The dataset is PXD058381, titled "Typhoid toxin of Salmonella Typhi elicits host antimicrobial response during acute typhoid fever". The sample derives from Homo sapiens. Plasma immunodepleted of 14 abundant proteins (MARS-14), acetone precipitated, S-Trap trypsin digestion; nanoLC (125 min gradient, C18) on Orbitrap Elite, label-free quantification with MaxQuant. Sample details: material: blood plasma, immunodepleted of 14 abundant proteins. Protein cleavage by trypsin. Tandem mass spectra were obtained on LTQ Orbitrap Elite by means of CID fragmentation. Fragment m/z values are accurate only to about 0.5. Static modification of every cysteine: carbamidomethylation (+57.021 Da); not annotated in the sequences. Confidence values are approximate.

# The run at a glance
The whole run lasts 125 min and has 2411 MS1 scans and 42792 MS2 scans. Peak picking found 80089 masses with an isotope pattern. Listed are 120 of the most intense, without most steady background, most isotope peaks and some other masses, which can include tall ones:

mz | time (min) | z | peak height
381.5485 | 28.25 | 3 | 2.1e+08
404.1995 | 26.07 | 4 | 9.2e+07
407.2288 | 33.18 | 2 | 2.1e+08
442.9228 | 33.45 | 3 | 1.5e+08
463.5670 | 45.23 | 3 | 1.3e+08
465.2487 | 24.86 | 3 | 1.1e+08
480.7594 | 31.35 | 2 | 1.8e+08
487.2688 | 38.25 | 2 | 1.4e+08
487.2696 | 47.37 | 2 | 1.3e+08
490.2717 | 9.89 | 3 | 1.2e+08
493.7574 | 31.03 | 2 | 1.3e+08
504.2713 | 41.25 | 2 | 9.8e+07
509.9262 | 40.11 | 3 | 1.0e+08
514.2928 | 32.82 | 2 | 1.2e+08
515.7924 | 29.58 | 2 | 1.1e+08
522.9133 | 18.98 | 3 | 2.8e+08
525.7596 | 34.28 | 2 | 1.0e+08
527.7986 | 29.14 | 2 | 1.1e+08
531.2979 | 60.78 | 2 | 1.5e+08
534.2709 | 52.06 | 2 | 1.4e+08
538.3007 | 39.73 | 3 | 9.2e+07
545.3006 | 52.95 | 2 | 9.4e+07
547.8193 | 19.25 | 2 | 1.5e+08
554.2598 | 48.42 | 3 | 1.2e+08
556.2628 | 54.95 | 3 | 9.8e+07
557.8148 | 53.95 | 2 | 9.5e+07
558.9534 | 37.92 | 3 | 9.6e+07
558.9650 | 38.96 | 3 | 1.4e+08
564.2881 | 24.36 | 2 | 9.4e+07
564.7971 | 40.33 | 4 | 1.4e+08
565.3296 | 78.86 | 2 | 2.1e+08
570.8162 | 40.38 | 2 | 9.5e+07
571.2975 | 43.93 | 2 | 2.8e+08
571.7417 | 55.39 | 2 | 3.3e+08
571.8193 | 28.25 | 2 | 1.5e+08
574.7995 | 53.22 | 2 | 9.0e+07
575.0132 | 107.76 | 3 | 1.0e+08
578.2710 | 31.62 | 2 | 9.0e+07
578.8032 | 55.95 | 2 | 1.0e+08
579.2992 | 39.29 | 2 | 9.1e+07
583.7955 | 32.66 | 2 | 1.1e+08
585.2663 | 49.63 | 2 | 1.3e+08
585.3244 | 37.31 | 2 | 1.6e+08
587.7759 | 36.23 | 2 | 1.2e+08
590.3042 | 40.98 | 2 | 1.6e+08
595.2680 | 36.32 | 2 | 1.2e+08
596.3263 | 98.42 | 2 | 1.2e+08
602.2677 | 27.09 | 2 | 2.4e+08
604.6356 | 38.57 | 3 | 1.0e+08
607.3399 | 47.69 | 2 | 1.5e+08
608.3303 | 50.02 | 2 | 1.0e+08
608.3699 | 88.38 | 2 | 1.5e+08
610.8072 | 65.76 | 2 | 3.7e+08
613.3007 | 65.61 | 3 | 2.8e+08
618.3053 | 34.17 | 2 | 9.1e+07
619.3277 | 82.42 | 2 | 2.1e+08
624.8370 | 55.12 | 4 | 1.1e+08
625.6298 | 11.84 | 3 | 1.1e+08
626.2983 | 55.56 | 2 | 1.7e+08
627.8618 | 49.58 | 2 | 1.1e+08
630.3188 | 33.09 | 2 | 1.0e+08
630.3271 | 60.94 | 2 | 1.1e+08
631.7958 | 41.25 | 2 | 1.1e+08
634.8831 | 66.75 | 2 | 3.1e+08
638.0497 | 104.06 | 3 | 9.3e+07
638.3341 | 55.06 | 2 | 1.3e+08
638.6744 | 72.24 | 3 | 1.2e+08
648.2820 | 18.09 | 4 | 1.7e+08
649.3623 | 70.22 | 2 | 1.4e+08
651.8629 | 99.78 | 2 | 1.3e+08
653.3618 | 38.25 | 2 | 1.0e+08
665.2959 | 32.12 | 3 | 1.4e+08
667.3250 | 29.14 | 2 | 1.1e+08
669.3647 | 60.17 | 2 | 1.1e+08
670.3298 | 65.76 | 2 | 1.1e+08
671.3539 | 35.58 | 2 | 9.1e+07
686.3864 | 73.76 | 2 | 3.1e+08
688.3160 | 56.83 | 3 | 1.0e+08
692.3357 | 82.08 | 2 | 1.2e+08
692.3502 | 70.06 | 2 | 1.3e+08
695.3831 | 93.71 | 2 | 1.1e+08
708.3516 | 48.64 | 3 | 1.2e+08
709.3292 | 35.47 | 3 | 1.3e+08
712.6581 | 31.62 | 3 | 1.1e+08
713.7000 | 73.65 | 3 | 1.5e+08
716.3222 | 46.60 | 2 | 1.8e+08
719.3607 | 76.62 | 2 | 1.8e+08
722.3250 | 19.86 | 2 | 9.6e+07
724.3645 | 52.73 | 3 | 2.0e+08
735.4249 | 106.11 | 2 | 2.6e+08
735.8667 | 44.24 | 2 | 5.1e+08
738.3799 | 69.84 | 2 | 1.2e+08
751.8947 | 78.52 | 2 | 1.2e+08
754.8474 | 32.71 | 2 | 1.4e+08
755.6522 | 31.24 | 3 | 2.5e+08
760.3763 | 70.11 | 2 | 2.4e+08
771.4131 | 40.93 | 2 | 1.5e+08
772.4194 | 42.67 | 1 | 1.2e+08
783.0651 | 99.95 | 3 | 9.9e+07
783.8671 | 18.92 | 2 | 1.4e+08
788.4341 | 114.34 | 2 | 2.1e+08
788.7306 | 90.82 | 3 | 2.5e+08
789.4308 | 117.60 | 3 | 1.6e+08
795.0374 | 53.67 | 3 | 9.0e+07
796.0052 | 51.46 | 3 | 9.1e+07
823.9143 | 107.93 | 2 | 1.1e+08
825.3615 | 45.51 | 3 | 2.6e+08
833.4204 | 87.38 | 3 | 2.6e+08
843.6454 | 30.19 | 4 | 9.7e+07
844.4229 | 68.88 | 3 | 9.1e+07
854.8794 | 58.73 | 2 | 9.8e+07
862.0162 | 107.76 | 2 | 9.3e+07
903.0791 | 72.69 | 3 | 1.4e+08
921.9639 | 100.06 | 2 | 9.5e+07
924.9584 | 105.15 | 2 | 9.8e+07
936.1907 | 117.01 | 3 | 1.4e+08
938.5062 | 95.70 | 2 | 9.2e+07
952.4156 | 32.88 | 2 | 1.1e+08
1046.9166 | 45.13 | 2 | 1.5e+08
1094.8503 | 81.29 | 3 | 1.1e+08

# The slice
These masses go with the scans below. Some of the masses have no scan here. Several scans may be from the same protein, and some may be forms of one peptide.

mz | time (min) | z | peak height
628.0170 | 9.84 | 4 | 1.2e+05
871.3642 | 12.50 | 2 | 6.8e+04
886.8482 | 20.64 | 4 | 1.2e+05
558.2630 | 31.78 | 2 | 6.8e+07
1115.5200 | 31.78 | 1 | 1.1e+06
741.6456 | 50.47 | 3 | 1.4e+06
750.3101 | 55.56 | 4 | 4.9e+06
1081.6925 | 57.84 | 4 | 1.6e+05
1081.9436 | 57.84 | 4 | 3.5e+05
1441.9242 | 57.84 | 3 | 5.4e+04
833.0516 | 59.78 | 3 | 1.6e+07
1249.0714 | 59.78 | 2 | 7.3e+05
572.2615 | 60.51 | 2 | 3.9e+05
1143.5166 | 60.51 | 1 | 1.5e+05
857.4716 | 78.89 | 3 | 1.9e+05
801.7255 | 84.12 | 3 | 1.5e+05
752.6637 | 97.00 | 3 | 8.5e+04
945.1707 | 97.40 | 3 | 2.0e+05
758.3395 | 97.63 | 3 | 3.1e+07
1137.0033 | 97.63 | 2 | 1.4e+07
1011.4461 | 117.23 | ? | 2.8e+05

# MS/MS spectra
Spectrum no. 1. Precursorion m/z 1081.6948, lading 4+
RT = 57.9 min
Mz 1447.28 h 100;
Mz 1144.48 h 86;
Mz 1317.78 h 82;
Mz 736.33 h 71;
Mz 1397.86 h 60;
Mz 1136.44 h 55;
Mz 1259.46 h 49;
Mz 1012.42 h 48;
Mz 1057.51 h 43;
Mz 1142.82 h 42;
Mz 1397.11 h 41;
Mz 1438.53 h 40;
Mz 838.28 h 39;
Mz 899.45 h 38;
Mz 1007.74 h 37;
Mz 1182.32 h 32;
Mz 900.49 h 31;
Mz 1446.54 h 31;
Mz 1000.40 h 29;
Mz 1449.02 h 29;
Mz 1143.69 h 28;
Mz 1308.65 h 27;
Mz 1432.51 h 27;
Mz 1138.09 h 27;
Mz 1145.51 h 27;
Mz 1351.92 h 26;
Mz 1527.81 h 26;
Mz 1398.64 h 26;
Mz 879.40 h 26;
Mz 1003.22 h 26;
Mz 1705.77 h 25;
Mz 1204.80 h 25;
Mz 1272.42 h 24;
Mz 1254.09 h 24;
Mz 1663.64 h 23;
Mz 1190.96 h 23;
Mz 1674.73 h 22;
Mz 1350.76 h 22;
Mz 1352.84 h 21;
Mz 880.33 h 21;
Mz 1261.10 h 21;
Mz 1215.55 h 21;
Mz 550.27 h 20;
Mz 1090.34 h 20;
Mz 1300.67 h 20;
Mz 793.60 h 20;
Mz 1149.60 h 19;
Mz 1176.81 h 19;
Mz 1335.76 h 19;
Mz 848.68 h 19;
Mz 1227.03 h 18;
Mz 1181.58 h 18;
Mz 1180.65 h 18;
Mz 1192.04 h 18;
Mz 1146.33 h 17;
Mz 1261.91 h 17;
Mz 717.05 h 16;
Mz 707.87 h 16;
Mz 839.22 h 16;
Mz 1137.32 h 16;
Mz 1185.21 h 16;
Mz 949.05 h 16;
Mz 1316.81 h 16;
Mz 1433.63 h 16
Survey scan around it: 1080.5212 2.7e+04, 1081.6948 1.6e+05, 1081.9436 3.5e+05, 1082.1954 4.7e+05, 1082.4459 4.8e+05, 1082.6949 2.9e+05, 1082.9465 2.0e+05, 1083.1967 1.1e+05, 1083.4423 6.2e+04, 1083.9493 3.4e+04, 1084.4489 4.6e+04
Labelled peaks:
y4	550.27
y12++	717.05
y6	736.33
b14++	838.28
b7	879.40
y7	899.45
y8	1000.40
y9	1057.51
b9	1136.44
b9 isotope	1137.32
y10	1144.48
y10 isotope	1145.51
b21++	1180.65
b10-H2O	1215.55
y11	1272.42
b24++	1397.11
y12	1432.51
y12 isotope	1433.63
b25++	1446.54
b14 or y29++	1674.73
Peptide call: FDPCQCAPCPNNGRPTLSGTECLCVCQSGTYGENCEK, 90%
Source protein: Complement component C6 (C6, P13671)

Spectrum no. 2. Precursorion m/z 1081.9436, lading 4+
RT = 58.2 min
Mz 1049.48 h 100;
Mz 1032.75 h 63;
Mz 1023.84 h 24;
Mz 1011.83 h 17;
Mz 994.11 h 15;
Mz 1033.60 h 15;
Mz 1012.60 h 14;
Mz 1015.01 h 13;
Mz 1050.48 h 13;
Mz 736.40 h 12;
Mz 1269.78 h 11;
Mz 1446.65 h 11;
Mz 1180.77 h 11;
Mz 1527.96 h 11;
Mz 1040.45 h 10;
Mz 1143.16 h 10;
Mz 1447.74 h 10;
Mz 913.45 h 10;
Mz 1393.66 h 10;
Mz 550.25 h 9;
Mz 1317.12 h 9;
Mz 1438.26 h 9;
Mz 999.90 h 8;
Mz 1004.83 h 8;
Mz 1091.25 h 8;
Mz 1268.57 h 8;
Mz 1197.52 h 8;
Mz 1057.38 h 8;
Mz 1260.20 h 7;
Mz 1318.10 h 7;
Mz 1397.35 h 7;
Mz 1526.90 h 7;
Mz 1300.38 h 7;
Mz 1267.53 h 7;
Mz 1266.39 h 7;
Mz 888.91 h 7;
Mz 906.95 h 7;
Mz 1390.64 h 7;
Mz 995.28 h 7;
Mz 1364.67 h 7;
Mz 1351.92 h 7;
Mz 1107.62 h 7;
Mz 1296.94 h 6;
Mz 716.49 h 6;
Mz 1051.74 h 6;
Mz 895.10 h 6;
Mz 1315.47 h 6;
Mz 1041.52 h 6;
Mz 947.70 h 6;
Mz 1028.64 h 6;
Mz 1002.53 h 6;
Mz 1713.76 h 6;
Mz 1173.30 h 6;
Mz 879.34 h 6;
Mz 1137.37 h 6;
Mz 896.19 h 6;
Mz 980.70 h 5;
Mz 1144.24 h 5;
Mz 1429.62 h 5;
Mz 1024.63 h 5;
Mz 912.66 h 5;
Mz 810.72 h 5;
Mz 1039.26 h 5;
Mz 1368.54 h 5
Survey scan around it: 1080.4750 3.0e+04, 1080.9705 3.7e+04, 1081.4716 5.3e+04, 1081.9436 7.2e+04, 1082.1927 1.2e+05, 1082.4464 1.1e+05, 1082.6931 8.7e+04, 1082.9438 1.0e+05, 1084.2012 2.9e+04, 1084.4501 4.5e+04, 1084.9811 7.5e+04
Labelled peaks:
y4	550.25
y6	736.40
b7	879.34
y9-NH3	1040.45
y9-NH3 isotope	1041.52
y9	1057.38
b21++	1180.77
b24++	1397.35
b25++	1446.65
b26++	1526.90
Peptide call: FDPCQCAPCPNNGRPTLSGTECLCVCQSGTYGENCEK as its M+1 isotope, 80%; alternatively FDPCQCAPCPNN[+0.9840]GRPTLSGTECLCVCQSGTYGENCEK, 5%; alternatively none of these, 15%
Source protein: Complement component C6 (C6, P13671)

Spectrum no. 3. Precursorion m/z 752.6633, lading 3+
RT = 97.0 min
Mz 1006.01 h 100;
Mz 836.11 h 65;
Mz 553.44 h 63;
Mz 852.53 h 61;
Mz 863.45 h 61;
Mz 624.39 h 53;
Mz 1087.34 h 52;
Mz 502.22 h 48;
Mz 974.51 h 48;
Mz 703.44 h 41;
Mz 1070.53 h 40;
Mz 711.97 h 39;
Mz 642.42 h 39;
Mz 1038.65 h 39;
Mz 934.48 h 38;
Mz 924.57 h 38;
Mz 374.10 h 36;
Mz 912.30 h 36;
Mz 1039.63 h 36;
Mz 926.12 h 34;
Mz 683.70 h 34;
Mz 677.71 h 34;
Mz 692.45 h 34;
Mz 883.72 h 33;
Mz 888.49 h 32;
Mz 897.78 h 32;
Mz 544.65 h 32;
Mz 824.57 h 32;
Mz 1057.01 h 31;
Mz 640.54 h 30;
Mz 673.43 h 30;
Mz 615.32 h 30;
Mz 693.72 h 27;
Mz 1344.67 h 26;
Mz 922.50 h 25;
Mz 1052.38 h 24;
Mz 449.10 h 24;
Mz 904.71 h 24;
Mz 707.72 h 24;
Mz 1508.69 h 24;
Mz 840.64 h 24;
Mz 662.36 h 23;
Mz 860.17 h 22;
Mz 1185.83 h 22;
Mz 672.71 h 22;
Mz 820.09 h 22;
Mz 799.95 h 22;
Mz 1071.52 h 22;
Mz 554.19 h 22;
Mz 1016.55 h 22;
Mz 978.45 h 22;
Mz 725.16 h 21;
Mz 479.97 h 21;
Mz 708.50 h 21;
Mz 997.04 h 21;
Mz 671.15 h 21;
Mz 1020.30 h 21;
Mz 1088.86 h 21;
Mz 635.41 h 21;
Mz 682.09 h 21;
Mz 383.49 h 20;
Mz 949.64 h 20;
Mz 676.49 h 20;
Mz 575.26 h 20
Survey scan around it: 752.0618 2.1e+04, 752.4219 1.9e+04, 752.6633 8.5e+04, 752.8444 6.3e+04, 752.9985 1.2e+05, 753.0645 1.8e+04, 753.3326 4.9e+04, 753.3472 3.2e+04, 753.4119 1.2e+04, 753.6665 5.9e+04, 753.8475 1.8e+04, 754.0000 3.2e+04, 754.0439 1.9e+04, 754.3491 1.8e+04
Labelled peaks:
b4	374.10
b5	502.22
b10++	544.65
b6	615.32
b12++	672.71
y6	692.45
b15-H2O++	824.57
b16-H2O++	888.49
b16++	897.78
y8	912.30
b17++	926.12
b9	974.51
b18-H2O++	997.04
b18++	1006.01
b10	1087.34
b12	1344.67
Peptide call: AACAQLN[-17.0265]DFLQEYGTQGCQV, 40%; alternatively none of these, 60%
Source protein: Complement C4-B (C4B, P0C0L5) (or a close relative), if the peptide is right

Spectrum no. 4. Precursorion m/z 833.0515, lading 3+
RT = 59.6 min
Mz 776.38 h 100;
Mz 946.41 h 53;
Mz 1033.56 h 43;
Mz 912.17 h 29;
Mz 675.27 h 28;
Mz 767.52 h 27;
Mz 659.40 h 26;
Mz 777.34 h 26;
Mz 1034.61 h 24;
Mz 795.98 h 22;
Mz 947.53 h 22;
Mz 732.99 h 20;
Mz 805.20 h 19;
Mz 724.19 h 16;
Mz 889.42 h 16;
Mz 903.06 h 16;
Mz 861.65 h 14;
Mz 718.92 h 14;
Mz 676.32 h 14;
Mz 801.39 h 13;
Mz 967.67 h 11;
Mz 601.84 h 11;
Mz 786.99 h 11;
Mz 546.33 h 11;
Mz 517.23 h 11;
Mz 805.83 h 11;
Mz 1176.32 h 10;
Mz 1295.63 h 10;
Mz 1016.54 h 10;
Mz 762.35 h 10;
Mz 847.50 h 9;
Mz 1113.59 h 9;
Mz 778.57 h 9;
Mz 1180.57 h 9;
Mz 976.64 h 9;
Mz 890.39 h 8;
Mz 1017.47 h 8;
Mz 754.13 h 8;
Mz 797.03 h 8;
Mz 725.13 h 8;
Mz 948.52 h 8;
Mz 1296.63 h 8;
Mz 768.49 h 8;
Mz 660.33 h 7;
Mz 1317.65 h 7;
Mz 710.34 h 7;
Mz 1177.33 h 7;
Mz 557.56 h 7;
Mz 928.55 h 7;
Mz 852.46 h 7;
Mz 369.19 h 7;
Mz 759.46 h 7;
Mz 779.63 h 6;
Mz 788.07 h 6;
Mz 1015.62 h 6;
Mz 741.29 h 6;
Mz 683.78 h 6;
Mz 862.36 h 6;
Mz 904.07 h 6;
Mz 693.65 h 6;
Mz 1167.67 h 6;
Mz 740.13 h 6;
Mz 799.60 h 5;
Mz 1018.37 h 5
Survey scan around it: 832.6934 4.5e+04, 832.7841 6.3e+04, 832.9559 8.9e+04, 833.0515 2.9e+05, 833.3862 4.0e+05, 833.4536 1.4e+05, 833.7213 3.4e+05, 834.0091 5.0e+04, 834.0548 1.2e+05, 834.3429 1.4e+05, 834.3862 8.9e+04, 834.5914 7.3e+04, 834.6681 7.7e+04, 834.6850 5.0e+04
Labelled peaks:
y10++	517.23
y5	546.33
b11++	601.84
b12++	659.40
y6	675.27
y6 isotope	676.32
y13++	683.78
b13++ or y20+++	732.99
b14-H2O++	767.52
y7	776.38
y7 isotope	777.34
b15-H2O++	795.98
b7	801.39
y15++	805.83
b16-H2O++	852.46
b16++	861.65
y8	889.42
y8 isotope	890.39
b17-H2O++	903.06
b17++	912.17
y9-H2O	928.55
y9	946.41
y9 isotope	947.53
b18++	976.64
y10-NH3	1016.54
y10	1033.56
b22++	1176.32
y11	1180.57
y12	1295.63
y12 isotope	1296.63
b12	1317.65
Peptide call: MGIQHAYSENADFSGLTEDNGLK, 99%
Source protein: Thyroxine-binding globulin (SERPINA7, P05543)

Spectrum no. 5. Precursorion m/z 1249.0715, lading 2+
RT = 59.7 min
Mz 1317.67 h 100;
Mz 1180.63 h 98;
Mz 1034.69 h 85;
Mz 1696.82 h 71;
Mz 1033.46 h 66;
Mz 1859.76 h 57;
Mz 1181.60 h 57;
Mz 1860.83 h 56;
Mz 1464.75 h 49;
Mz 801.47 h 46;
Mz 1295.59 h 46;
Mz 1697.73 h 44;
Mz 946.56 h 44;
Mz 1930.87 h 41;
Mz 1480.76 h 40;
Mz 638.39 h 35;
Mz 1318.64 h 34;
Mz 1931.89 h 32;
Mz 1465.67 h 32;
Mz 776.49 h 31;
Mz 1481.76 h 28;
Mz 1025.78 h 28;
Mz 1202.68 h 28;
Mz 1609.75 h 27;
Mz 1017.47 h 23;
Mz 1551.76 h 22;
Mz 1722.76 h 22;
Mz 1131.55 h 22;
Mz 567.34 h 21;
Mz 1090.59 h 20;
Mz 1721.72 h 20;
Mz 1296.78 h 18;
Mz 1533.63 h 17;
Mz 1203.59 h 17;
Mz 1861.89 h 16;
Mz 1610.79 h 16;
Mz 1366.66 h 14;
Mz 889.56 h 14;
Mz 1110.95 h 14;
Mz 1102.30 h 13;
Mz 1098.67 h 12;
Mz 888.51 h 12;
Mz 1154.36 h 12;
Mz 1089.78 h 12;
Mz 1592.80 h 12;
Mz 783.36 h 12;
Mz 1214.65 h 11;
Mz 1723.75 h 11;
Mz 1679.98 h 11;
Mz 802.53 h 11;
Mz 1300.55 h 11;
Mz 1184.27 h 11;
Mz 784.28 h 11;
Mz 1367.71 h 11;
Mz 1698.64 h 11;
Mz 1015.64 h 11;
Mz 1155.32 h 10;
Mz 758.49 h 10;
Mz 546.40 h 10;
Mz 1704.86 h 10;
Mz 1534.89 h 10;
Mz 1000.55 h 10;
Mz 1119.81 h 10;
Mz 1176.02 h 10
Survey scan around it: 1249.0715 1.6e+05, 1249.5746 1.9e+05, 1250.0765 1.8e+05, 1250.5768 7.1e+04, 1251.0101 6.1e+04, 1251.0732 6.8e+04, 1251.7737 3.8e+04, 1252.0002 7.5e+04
The same neutral mass as scan 4, at another charge and at about the same time. Recurring here: scan 4's b12, y5, y7, y8, y9, y10, y11 and y12.
Labelled peaks:
y5	546.40
b5	567.34
b6	638.39
y7-H2O	758.49
y7	776.49
b7-H2O	783.36
b7	801.47
b7 isotope	802.53
b8	888.51
y8	889.56
y9	946.56
b9-NH3	1000.55
y10-H2O	1015.64
b9	1017.47
y10	1033.46
y19++	1034.69
y20++	1098.67
b10	1131.55
y11	1180.63
y11 isotope	1181.60
b11	1202.68
b11 isotope	1203.59
y12	1295.59
y12 isotope	1296.78
b12-NH3	1300.55
b12	1317.67
b12 isotope	1318.64
y13	1366.66
y13 isotope	1367.71
b13	1464.75
b13 isotope	1465.67
y14	1480.76
y14 isotope	1481.76
b14-H2O	1533.63
b14	1551.76
y15-NH3	1592.80
y15	1609.75
y15 isotope	1610.79
y16	1696.82
y16 isotope	1697.73
b16-NH3	1704.86
b16	1721.72
b16 isotope	1722.76
y17	1859.76
y17 isotope	1860.83
y18	1930.87
y18 isotope	1931.89
Peptide call: MGIQHAYSENADFSGLTEDNGLK, 99%
Source protein: Thyroxine-binding globulin (SERPINA7, P05543)

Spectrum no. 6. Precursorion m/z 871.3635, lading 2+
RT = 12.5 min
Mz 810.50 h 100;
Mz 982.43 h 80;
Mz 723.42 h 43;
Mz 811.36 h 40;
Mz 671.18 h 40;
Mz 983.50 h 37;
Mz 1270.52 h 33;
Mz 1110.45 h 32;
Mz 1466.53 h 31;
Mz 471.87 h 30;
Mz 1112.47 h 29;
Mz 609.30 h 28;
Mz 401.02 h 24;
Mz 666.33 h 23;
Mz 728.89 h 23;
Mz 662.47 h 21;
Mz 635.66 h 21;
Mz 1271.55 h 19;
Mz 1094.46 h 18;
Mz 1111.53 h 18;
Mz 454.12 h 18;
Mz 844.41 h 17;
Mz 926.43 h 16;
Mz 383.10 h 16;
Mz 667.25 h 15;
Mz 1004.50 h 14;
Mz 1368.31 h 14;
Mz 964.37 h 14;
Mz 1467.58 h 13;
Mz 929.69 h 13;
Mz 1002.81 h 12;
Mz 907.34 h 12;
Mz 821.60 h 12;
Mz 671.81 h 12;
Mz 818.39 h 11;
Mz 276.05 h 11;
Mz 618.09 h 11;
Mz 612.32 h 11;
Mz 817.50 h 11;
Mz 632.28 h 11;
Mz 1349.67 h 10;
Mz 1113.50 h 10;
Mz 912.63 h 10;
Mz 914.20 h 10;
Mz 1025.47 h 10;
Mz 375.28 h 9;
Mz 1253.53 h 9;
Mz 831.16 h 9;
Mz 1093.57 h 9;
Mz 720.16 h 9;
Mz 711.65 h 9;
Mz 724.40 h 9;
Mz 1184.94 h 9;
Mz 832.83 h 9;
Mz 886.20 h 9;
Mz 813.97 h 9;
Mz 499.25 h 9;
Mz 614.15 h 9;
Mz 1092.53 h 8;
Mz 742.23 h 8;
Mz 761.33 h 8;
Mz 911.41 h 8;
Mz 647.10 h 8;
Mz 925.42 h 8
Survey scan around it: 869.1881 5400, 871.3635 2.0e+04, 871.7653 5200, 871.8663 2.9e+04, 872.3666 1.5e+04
Labelled peaks:
y2	276.05
y3	375.28
b3-H2O	383.10
b3	401.02
b4-H2O	454.12
y5	609.30
b5-H2O	614.15
b5	632.28
y12++	635.66
y6	666.33
y13++	671.18
y7	723.42
y7 isotope	724.40
y14++	728.89
b6-H2O	742.23
y8	810.50
y8 isotope	811.36
b8-H2O	914.20
y9	925.42
y10	982.43
y10 isotope	983.50
y11	1110.45
y11 isotope	1111.53
y12-NH3	1253.53
y12	1270.52
y12 isotope	1271.55
b14	1466.53
b14 isotope	1467.58
Peptide call: [+27.9949]-QEDACQGDSGGPHVTR, 90%
Source protein: Coagulation factor X (F10, P00742)

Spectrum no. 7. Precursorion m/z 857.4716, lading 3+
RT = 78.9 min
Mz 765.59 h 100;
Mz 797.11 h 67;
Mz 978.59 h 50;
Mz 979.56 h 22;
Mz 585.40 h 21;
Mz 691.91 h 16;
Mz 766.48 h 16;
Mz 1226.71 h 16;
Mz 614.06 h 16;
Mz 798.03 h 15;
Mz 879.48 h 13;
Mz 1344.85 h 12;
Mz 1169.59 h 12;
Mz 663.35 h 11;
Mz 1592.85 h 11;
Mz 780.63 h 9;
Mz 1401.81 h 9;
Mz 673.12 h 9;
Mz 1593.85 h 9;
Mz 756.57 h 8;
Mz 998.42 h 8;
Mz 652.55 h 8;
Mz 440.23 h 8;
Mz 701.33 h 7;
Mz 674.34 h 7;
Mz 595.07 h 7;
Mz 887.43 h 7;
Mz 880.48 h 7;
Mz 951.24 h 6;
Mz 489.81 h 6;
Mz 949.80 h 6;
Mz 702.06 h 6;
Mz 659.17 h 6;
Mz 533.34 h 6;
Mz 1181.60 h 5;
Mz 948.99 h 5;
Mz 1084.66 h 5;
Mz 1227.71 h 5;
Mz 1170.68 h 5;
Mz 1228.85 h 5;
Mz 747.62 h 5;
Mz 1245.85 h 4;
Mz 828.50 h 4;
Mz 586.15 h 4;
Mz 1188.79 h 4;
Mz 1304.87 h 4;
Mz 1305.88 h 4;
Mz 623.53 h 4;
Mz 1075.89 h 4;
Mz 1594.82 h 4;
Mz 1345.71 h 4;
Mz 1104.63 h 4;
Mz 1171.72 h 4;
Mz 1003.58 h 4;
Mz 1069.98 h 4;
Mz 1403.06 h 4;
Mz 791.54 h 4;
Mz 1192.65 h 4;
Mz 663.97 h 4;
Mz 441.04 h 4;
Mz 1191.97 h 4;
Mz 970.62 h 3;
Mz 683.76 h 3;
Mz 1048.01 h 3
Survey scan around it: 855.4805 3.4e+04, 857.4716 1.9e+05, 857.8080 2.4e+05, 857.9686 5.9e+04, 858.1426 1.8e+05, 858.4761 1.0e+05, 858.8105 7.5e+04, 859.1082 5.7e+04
Labelled peaks:
b8++	440.23
b9++	489.81
y10++	585.40
b11++	595.07
y11++	614.06
b12++	623.53
y12++	663.35
b13++	673.12
y13++	691.91
b14++	701.33
b7	780.63
y15++	797.11
b8	879.48
b8 isotope	880.48
y7	887.43
b19++	948.99
b9	978.59
b9 isotope	979.56
y10	1169.59
b11	1188.79
y11	1226.71
b12	1245.85
b13	1344.85
b13 isotope	1345.71
b14	1401.81
y15	1592.85
y15 isotope	1593.85
Peptide call: RLPGDIQVVPIGVGPNANVQELER, 90%
Source protein: von Willebrand factor (VWF, P04275)

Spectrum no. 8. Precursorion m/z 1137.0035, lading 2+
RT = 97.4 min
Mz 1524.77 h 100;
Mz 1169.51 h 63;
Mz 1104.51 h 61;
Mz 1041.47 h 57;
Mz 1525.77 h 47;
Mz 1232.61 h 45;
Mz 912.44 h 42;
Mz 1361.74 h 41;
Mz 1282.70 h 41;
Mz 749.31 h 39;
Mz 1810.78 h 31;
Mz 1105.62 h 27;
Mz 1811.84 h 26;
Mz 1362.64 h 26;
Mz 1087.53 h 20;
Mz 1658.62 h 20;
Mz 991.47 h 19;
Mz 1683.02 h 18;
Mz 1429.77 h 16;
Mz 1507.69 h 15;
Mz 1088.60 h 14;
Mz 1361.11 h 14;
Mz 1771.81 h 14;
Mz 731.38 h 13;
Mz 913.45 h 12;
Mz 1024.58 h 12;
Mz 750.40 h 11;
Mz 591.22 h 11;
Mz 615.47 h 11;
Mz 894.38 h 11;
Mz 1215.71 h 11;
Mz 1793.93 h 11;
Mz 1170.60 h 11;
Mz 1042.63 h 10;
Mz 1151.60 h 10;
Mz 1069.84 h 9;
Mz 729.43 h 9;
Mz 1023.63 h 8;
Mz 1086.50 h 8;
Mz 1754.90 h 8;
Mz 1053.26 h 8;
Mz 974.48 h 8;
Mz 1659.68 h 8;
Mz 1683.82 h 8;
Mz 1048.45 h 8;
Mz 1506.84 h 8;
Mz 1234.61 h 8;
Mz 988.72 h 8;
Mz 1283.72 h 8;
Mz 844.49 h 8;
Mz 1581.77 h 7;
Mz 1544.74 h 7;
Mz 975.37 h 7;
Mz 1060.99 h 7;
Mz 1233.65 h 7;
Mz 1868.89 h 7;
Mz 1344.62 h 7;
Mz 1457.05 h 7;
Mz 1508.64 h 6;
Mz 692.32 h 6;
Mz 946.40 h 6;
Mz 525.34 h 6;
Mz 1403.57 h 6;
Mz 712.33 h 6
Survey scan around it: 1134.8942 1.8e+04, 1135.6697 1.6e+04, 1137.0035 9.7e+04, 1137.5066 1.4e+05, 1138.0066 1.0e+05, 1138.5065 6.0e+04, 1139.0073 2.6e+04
Labelled peaks:
y5	591.22
b6	615.47
y6	692.32
b7-NH3	712.33
b7	729.43
y7-H2O	731.38
y7	749.31
y7 isotope	750.40
b8	844.49
y8-H2O	894.38
y8	912.44
y8 isotope	913.45
b9-NH3	974.48
b9	991.47
y9-NH3	1024.58
y9	1041.47
y9 isotope	1042.63
b10-H2O	1086.50
b10-NH3	1087.53
b10-NH3 isotope	1088.60
b10	1104.51
b10 isotope	1105.62
y10-H2O	1151.60
y10	1169.51
y10 isotope	1170.60
b11-NH3	1215.71
b11	1232.61
b11 isotope	1233.65
y11	1282.70
y11 isotope	1283.72
b12-NH3	1344.62
b12	1361.74
b12 isotope	1362.64
y12	1429.77
b13-H2O	1506.84
b13-NH3	1507.69
b13-NH3 isotope	1508.64
b13	1524.77
b13 isotope	1525.77
y13	1544.74
b14	1581.77
y14	1658.62
y14 isotope	1659.68
b15	1683.02
b15 isotope	1683.82
y15-NH3	1754.90
y15	1771.81
b16-NH3	1793.93
b16	1810.78
b16 isotope	1811.84
Peptide call: AACAQLNDFLQEYGTQGCQV, 99%
Source protein: Complement C4-B (C4B, P0C0L5) (or a close relative)

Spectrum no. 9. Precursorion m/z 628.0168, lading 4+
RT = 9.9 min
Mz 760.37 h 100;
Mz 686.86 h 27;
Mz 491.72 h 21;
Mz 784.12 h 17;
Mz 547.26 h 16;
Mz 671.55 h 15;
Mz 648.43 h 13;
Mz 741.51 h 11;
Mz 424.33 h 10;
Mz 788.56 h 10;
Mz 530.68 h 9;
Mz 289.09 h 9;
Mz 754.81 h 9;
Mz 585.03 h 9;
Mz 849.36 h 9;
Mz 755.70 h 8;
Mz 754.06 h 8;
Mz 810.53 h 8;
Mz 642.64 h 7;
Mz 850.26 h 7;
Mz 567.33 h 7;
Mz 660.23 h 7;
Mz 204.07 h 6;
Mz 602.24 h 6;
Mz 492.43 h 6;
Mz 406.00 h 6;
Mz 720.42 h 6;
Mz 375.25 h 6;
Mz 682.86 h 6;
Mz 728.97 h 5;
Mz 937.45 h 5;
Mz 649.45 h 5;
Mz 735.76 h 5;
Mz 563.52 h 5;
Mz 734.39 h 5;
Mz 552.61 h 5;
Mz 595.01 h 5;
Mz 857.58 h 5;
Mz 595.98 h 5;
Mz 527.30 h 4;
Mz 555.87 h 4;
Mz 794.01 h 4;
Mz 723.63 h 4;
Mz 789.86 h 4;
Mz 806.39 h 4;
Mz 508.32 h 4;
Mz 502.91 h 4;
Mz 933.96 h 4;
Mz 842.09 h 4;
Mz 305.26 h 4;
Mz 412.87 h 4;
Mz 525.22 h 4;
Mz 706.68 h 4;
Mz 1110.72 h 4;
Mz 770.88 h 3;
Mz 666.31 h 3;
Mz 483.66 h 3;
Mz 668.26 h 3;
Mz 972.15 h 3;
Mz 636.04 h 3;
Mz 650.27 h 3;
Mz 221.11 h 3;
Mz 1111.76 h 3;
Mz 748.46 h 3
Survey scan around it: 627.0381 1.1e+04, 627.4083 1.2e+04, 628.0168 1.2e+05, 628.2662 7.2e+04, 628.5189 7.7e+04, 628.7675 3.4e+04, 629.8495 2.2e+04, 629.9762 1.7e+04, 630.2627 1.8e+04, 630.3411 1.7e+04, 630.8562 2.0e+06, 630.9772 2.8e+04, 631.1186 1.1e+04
Against scan 6, the neutral mass is about 767.33 Da heavier. Recurring here: scan 6's y3, y6, y7, y8, y11, y12++, y13++ and y14++.
Labelled peaks:
a2	204.07
b3	289.09
y3	375.25
y12+++ or a4	424.33
y10++	491.72
y11-H2O++ or y11-NH3++	547.26
y11++	555.87
b5	567.33
b10++	585.03
y12++	636.04
y6-H2O or y18+++	648.43
y6	666.31
b6	668.26
y13++	671.55
y19+++	686.86
y7	723.63
y14++	728.97
y21+++	760.37
b14-H2O++ or y22+++	784.12
y8	810.53
y16++	857.58
y18++	972.15
y11	1110.72
y11 isotope	1111.76
Peptide call: CAGYDTKQEDACQGDSGGPHVTR, 99%
Source protein: Coagulation factor X (F10, P00742)

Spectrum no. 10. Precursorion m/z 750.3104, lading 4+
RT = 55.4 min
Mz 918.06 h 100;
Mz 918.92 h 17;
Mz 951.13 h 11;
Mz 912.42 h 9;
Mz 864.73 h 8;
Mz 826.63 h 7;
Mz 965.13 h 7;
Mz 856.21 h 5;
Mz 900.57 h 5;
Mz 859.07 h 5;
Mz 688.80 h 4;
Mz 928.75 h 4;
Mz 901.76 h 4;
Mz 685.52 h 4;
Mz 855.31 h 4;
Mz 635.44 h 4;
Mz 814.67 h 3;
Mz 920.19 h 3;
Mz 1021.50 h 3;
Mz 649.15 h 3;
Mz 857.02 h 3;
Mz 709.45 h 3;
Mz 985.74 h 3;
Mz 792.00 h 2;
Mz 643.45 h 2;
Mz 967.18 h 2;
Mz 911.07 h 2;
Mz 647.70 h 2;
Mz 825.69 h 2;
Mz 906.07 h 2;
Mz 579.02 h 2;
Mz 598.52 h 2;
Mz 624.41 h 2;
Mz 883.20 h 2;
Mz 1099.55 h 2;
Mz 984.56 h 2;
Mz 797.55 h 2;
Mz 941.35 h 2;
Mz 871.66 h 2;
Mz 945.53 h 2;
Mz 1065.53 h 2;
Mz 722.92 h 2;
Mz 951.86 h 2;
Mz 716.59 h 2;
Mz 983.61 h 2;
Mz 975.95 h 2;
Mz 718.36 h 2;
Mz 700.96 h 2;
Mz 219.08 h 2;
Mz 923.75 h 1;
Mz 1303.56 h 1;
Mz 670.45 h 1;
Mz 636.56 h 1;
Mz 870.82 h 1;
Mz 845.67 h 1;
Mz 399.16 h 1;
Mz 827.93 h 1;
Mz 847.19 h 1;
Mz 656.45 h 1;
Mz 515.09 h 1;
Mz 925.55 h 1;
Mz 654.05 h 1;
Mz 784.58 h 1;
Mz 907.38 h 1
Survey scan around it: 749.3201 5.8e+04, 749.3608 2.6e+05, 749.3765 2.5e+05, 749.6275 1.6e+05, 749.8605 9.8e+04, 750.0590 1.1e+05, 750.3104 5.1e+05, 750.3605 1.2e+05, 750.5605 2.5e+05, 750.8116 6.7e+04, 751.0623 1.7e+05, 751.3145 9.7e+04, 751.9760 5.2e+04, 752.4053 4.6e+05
Labelled peaks:
y5	624.41
y21+++	826.63
y15++	900.57
y23+++	918.06
b24+++ or y24+++	951.13
y16++	965.13
y17++	1021.50
Peptide call: FVCNSGYKIEGDEEMHCSDDGFWSK as its M+1 isotope, 90%
Source protein: Complement factor H (CFH, P08603)

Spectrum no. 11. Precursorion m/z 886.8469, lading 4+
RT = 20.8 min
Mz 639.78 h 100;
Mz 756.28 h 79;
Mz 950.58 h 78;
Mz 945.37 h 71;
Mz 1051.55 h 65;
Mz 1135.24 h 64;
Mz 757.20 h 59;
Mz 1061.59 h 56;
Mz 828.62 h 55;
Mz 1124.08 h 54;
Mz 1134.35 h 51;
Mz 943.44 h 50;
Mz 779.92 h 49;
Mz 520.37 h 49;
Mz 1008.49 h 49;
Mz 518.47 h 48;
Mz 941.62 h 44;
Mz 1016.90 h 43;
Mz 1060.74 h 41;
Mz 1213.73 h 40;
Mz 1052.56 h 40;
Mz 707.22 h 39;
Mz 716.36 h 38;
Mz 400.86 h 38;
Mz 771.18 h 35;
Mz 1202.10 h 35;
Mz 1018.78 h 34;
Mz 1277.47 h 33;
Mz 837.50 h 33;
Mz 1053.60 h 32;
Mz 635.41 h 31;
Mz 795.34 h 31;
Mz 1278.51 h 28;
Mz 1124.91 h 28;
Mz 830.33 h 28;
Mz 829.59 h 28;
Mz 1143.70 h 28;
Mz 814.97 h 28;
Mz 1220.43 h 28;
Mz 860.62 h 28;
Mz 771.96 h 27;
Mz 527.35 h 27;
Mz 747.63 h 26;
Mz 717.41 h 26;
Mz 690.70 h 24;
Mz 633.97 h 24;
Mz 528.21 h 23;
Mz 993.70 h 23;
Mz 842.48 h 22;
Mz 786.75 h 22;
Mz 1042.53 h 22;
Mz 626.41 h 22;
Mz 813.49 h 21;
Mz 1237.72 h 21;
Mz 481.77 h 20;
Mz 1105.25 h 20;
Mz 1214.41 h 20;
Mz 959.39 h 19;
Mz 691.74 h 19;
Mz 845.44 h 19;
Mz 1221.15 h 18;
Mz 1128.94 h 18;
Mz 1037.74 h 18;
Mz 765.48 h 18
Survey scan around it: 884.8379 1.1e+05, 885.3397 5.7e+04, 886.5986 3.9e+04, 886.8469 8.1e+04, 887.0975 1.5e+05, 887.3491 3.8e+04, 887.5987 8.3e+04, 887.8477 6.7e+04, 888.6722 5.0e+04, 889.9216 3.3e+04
Labelled peaks:
y6++	400.86
y8++ or b4-H2O	527.35
b11++	639.78
y13++	837.50
y23+++	943.44
y15++	959.39
b17++	993.70
y16++	1016.90
y17++	1060.74
y18++	1134.35
y20++	1220.43
Peptide call: LRCN[+0.9840]GDNDCGDFSDEDDCESEPRPPCRDR, 45%; alternatively LRCNGDNDCGDFSDEDDCESEPRPPCRDR as its M+1 isotope, 35%; alternatively LRCNGDN[+0.9840]DCGDFSDEDDCESEPRPPCRDR, 5%; alternatively none of these, 15%
Source protein: Complement component C9 (C9, P02748)

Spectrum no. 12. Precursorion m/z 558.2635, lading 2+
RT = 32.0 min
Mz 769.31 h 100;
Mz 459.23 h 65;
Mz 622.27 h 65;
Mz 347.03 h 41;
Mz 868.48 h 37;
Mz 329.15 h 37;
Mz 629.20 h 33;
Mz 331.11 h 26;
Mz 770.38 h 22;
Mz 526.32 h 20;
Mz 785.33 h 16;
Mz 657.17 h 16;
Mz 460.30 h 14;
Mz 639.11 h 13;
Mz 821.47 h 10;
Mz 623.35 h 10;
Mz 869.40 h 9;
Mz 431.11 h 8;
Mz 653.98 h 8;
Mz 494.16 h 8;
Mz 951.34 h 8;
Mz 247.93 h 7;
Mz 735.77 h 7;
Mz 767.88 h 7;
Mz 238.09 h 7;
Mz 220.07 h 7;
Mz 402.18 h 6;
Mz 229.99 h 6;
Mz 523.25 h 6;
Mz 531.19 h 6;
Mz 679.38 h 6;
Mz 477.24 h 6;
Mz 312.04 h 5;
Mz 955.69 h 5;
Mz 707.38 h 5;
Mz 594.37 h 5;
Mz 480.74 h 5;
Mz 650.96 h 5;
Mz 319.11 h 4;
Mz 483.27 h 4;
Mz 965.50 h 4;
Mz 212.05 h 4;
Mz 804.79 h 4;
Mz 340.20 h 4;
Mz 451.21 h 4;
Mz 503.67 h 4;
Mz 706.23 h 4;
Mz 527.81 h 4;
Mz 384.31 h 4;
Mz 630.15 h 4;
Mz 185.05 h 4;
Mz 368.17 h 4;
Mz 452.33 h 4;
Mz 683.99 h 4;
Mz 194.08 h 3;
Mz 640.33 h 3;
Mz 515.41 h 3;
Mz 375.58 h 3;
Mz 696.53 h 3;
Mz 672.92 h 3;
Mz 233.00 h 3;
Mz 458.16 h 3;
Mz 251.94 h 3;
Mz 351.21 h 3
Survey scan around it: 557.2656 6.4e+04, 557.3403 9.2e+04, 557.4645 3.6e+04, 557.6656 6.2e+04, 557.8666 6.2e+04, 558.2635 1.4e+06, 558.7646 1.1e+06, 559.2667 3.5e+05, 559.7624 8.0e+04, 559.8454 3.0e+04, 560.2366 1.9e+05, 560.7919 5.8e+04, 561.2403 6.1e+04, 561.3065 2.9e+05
Labelled peaks:
a2	220.07
b2-H2O	229.99
b2	247.93
a3	319.11
b3-H2O	329.15
y3	331.11
b3	347.03
y4	402.18
y5	459.23
y5 isotope	460.30
b4	494.16
y6	622.27
y6 isotope	623.35
b5-H2O	639.11
b5	657.17
y7	769.31
y7 isotope	770.38
b7	785.33
y8	868.48
y8 isotope	869.40
b9-H2O	951.34
Peptide call: CSVFYGAPSK, 99%
Source protein: Complement C4-B (C4B, P0C0L5) (or a close relative)

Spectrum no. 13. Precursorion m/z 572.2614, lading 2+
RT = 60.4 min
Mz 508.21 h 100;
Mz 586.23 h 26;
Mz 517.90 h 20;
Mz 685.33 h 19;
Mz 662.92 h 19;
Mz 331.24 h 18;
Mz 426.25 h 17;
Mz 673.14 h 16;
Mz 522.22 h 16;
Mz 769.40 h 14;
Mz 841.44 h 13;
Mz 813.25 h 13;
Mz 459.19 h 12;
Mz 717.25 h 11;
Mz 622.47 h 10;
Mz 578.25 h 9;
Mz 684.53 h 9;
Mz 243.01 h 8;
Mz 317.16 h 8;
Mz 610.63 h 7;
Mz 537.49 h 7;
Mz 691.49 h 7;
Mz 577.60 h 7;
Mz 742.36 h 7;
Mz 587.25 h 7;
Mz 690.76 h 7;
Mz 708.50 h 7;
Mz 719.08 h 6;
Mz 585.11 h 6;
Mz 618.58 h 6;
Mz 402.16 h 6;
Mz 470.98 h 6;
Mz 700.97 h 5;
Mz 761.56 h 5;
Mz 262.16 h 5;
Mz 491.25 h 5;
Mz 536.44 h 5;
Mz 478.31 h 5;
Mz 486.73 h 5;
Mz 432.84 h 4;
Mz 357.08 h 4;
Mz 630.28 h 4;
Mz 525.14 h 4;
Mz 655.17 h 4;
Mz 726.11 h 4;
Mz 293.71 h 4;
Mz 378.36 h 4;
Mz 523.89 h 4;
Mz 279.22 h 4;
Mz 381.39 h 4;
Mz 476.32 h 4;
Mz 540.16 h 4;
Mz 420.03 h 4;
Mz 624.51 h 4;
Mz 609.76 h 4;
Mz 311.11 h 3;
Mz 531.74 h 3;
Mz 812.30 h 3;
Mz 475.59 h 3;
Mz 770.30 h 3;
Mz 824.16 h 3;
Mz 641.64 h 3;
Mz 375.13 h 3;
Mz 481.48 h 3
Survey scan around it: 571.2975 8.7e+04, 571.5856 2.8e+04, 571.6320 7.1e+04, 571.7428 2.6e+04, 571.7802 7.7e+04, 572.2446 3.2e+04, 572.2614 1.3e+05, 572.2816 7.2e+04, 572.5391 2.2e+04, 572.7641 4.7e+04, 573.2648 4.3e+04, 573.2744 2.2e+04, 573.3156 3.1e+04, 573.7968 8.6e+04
Against scan 12, this peptide measures about 28.00 Da heavier. The peaks in common include scan 12's y3, y5, y6 and y7. Shifted by that mass: that scan's b3 to 375.13, b4 to 522.22, b5 to 685.33, b7 to 813.25.
Labelled peaks:
y3	331.24
b3-H2O	357.08
b3	375.13
y5	459.19
b4	522.22
y6	622.47
b5	685.33
b6	742.36
y7	769.40
y7 isotope	770.30
b7	813.25
Peptide call: [+27.9949]-CSVFYGAPSK, 85%; alternatively none of these, 15%
Source protein: Complement C4-B (C4B, P0C0L5) (or a close relative)

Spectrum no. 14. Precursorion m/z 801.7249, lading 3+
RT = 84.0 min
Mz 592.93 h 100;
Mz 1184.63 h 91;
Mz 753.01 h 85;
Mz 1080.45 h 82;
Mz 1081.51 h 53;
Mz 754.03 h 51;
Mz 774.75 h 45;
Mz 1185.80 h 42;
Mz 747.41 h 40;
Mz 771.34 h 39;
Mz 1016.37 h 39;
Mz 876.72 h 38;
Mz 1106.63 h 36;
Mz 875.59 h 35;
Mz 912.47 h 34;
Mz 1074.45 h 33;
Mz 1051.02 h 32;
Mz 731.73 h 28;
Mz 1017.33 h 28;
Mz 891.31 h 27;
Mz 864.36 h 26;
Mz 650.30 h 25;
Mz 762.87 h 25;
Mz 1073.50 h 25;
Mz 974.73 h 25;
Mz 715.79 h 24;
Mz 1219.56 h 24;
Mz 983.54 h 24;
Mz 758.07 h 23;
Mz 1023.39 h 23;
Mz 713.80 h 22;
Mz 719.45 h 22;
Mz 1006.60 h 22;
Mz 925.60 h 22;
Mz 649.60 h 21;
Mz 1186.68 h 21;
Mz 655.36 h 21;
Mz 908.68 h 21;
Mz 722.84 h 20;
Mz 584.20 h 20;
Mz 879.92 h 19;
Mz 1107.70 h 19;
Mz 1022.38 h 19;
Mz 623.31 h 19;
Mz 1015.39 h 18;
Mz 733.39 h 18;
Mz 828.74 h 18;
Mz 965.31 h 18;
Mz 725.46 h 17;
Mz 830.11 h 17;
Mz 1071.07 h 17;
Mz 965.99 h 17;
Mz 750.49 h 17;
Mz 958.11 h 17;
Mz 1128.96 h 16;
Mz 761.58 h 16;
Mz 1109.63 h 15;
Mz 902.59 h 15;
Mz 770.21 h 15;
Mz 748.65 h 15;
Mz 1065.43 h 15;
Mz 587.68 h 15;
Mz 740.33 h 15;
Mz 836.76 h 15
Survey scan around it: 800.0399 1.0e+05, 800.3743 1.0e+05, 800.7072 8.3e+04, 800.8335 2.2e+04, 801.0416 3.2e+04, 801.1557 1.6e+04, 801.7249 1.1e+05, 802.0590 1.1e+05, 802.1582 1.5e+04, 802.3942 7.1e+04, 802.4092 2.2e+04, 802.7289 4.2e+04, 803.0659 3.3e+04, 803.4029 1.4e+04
Labelled peaks:
y10++	592.93
y5	623.31
y11++	649.60
b12++	715.79
y19+++	753.01
b7	864.36
y7	875.59
b15++	891.31
y15++	908.68
y16++	965.31
y8	974.73
b18++	1065.43
y18++	1080.45
b9	1106.63
b9 isotope	1107.70
y19++ or b19++	1128.96
y10	1184.63
y10 isotope	1185.80
b10	1219.56
Peptide call: FPETLM[+15.9949]EIEIPIVDHSTCQK, 99%
Source protein: Mannan-binding lectin serine protease 1 (MASP1, P48740)

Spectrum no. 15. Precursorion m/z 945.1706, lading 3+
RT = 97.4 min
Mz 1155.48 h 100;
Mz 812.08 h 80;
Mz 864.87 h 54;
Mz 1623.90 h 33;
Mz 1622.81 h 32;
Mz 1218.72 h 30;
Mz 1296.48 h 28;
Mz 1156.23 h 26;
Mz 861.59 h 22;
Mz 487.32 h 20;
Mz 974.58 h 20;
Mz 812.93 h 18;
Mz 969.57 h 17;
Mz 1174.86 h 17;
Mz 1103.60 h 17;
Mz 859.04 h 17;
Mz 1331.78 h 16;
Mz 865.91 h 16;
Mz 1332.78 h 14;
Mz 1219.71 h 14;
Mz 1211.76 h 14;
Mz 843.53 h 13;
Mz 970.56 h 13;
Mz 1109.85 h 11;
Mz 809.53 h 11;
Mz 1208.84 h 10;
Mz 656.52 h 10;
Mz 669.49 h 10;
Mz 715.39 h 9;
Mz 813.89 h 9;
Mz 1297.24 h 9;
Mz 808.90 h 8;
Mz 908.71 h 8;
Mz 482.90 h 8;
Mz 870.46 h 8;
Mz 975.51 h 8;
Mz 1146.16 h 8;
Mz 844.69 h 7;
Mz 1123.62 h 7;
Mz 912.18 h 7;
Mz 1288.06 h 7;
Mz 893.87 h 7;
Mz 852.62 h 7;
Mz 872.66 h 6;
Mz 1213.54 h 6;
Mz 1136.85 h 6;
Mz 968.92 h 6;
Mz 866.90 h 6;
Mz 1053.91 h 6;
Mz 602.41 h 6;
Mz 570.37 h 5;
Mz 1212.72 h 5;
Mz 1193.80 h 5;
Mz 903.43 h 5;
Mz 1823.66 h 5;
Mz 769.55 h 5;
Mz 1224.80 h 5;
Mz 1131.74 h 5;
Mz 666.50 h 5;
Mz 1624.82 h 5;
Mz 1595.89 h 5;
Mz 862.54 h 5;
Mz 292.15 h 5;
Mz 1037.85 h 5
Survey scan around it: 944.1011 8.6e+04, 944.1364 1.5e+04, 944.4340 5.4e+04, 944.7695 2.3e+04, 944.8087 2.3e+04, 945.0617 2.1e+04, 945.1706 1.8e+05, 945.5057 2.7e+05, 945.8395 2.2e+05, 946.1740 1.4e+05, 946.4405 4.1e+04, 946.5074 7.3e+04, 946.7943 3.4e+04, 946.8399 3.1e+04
Labelled peaks:
y4	487.32
y5	602.41
y11++	666.50
y6	715.39
b15++	808.90
y14++	812.08
y7	843.53
y7 isotope	844.69
y15-H2O++	852.62
y15++	861.59
y23+++	864.87
y16++	912.18
y8	974.58
y8 isotope	975.51
y9	1103.60
y20-H2O++	1146.16
y20++	1155.48
b11-H2O	1193.80
b11	1211.76
b11 isotope	1212.72
y10	1218.72
y10 isotope	1219.71
y23++	1296.48
y11	1331.78
y11 isotope	1332.78
y14	1622.81
y14 isotope	1623.90
Peptide call: [+27.9949]-ITPGKPYILTVPGHLDEMQLDIQAR, 80%; alternatively IT[+27.9949]PGKPYILTVPGHLDEMQLDIQAR, 5%
The doubt is over which residue is modified.
Source protein: Complement C4-B (C4B, P0C0L5) (or a close relative)

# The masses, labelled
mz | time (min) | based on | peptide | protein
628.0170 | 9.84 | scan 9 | CAGYDTKQEDACQGDSGGPHVTR | F10
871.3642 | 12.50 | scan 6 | [+27.9949]-QEDACQGDSGGPHVTR | F10
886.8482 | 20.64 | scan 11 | LRCN[+0.9840]GDNDCGDFSDEDDCESEPRPPCRDR (modification uncertain) | C9
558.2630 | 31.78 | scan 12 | CSVFYGAPSK | C4B (or a close relative)
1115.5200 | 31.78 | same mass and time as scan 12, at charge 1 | CSVFYGAPSK | C4B (or a close relative)
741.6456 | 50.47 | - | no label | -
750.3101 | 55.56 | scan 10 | FVCNSGYKIEGDEEMHCSDDGFWSK as its M+1 isotope | CFH
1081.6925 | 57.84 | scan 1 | FDPCQCAPCPNNGRPTLSGTECLCVCQSGTYGENCEK | C6
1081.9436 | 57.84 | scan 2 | FDPCQCAPCPNNGRPTLSGTECLCVCQSGTYGENCEK as its M+1 isotope (modification uncertain) | C6
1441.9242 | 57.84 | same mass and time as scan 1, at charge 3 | FDPCQCAPCPNNGRPTLSGTECLCVCQSGTYGENCEK | C6
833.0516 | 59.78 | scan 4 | MGIQHAYSENADFSGLTEDNGLK | SERPINA7
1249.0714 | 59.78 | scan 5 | MGIQHAYSENADFSGLTEDNGLK | SERPINA7
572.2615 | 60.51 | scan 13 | [+27.9949]-CSVFYGAPSK | C4B (or a close relative)
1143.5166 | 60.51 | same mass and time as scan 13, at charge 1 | [+27.9949]-CSVFYGAPSK | C4B (or a close relative)
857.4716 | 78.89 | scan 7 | RLPGDIQVVPIGVGPNANVQELER | VWF
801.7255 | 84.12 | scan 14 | FPETLM[+15.9949]EIEIPIVDHSTCQK | MASP1
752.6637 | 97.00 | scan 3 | AACAQLN[-17.0265]DFLQEYGTQGCQV (only a guess) | C4B (or a close relative), if the peptide is right
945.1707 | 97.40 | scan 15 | [+27.9949]-ITPGKPYILTVPGHLDEMQLDIQAR (site uncertain) | C4B (or a close relative)
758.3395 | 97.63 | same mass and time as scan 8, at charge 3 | AACAQLNDFLQEYGTQGCQV | C4B (or a close relative)
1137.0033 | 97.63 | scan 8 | AACAQLNDFLQEYGTQGCQV | C4B (or a close relative)
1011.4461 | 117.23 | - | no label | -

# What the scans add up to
- Scans 6 and 9: 2 peptides of Coagulation factor X (F10, P00742). These scans cover residues 404-426 of its 488 residues.
- Scans 8, 12, 13 and 15: 3 peptides of Complement C4-B (C4B, P0C0L5). These scans cover residues 245-269, 1566-1575 and 1725-1744 of its 1744 residues. Each could also come from a close relative. Scan 3 may belong here too.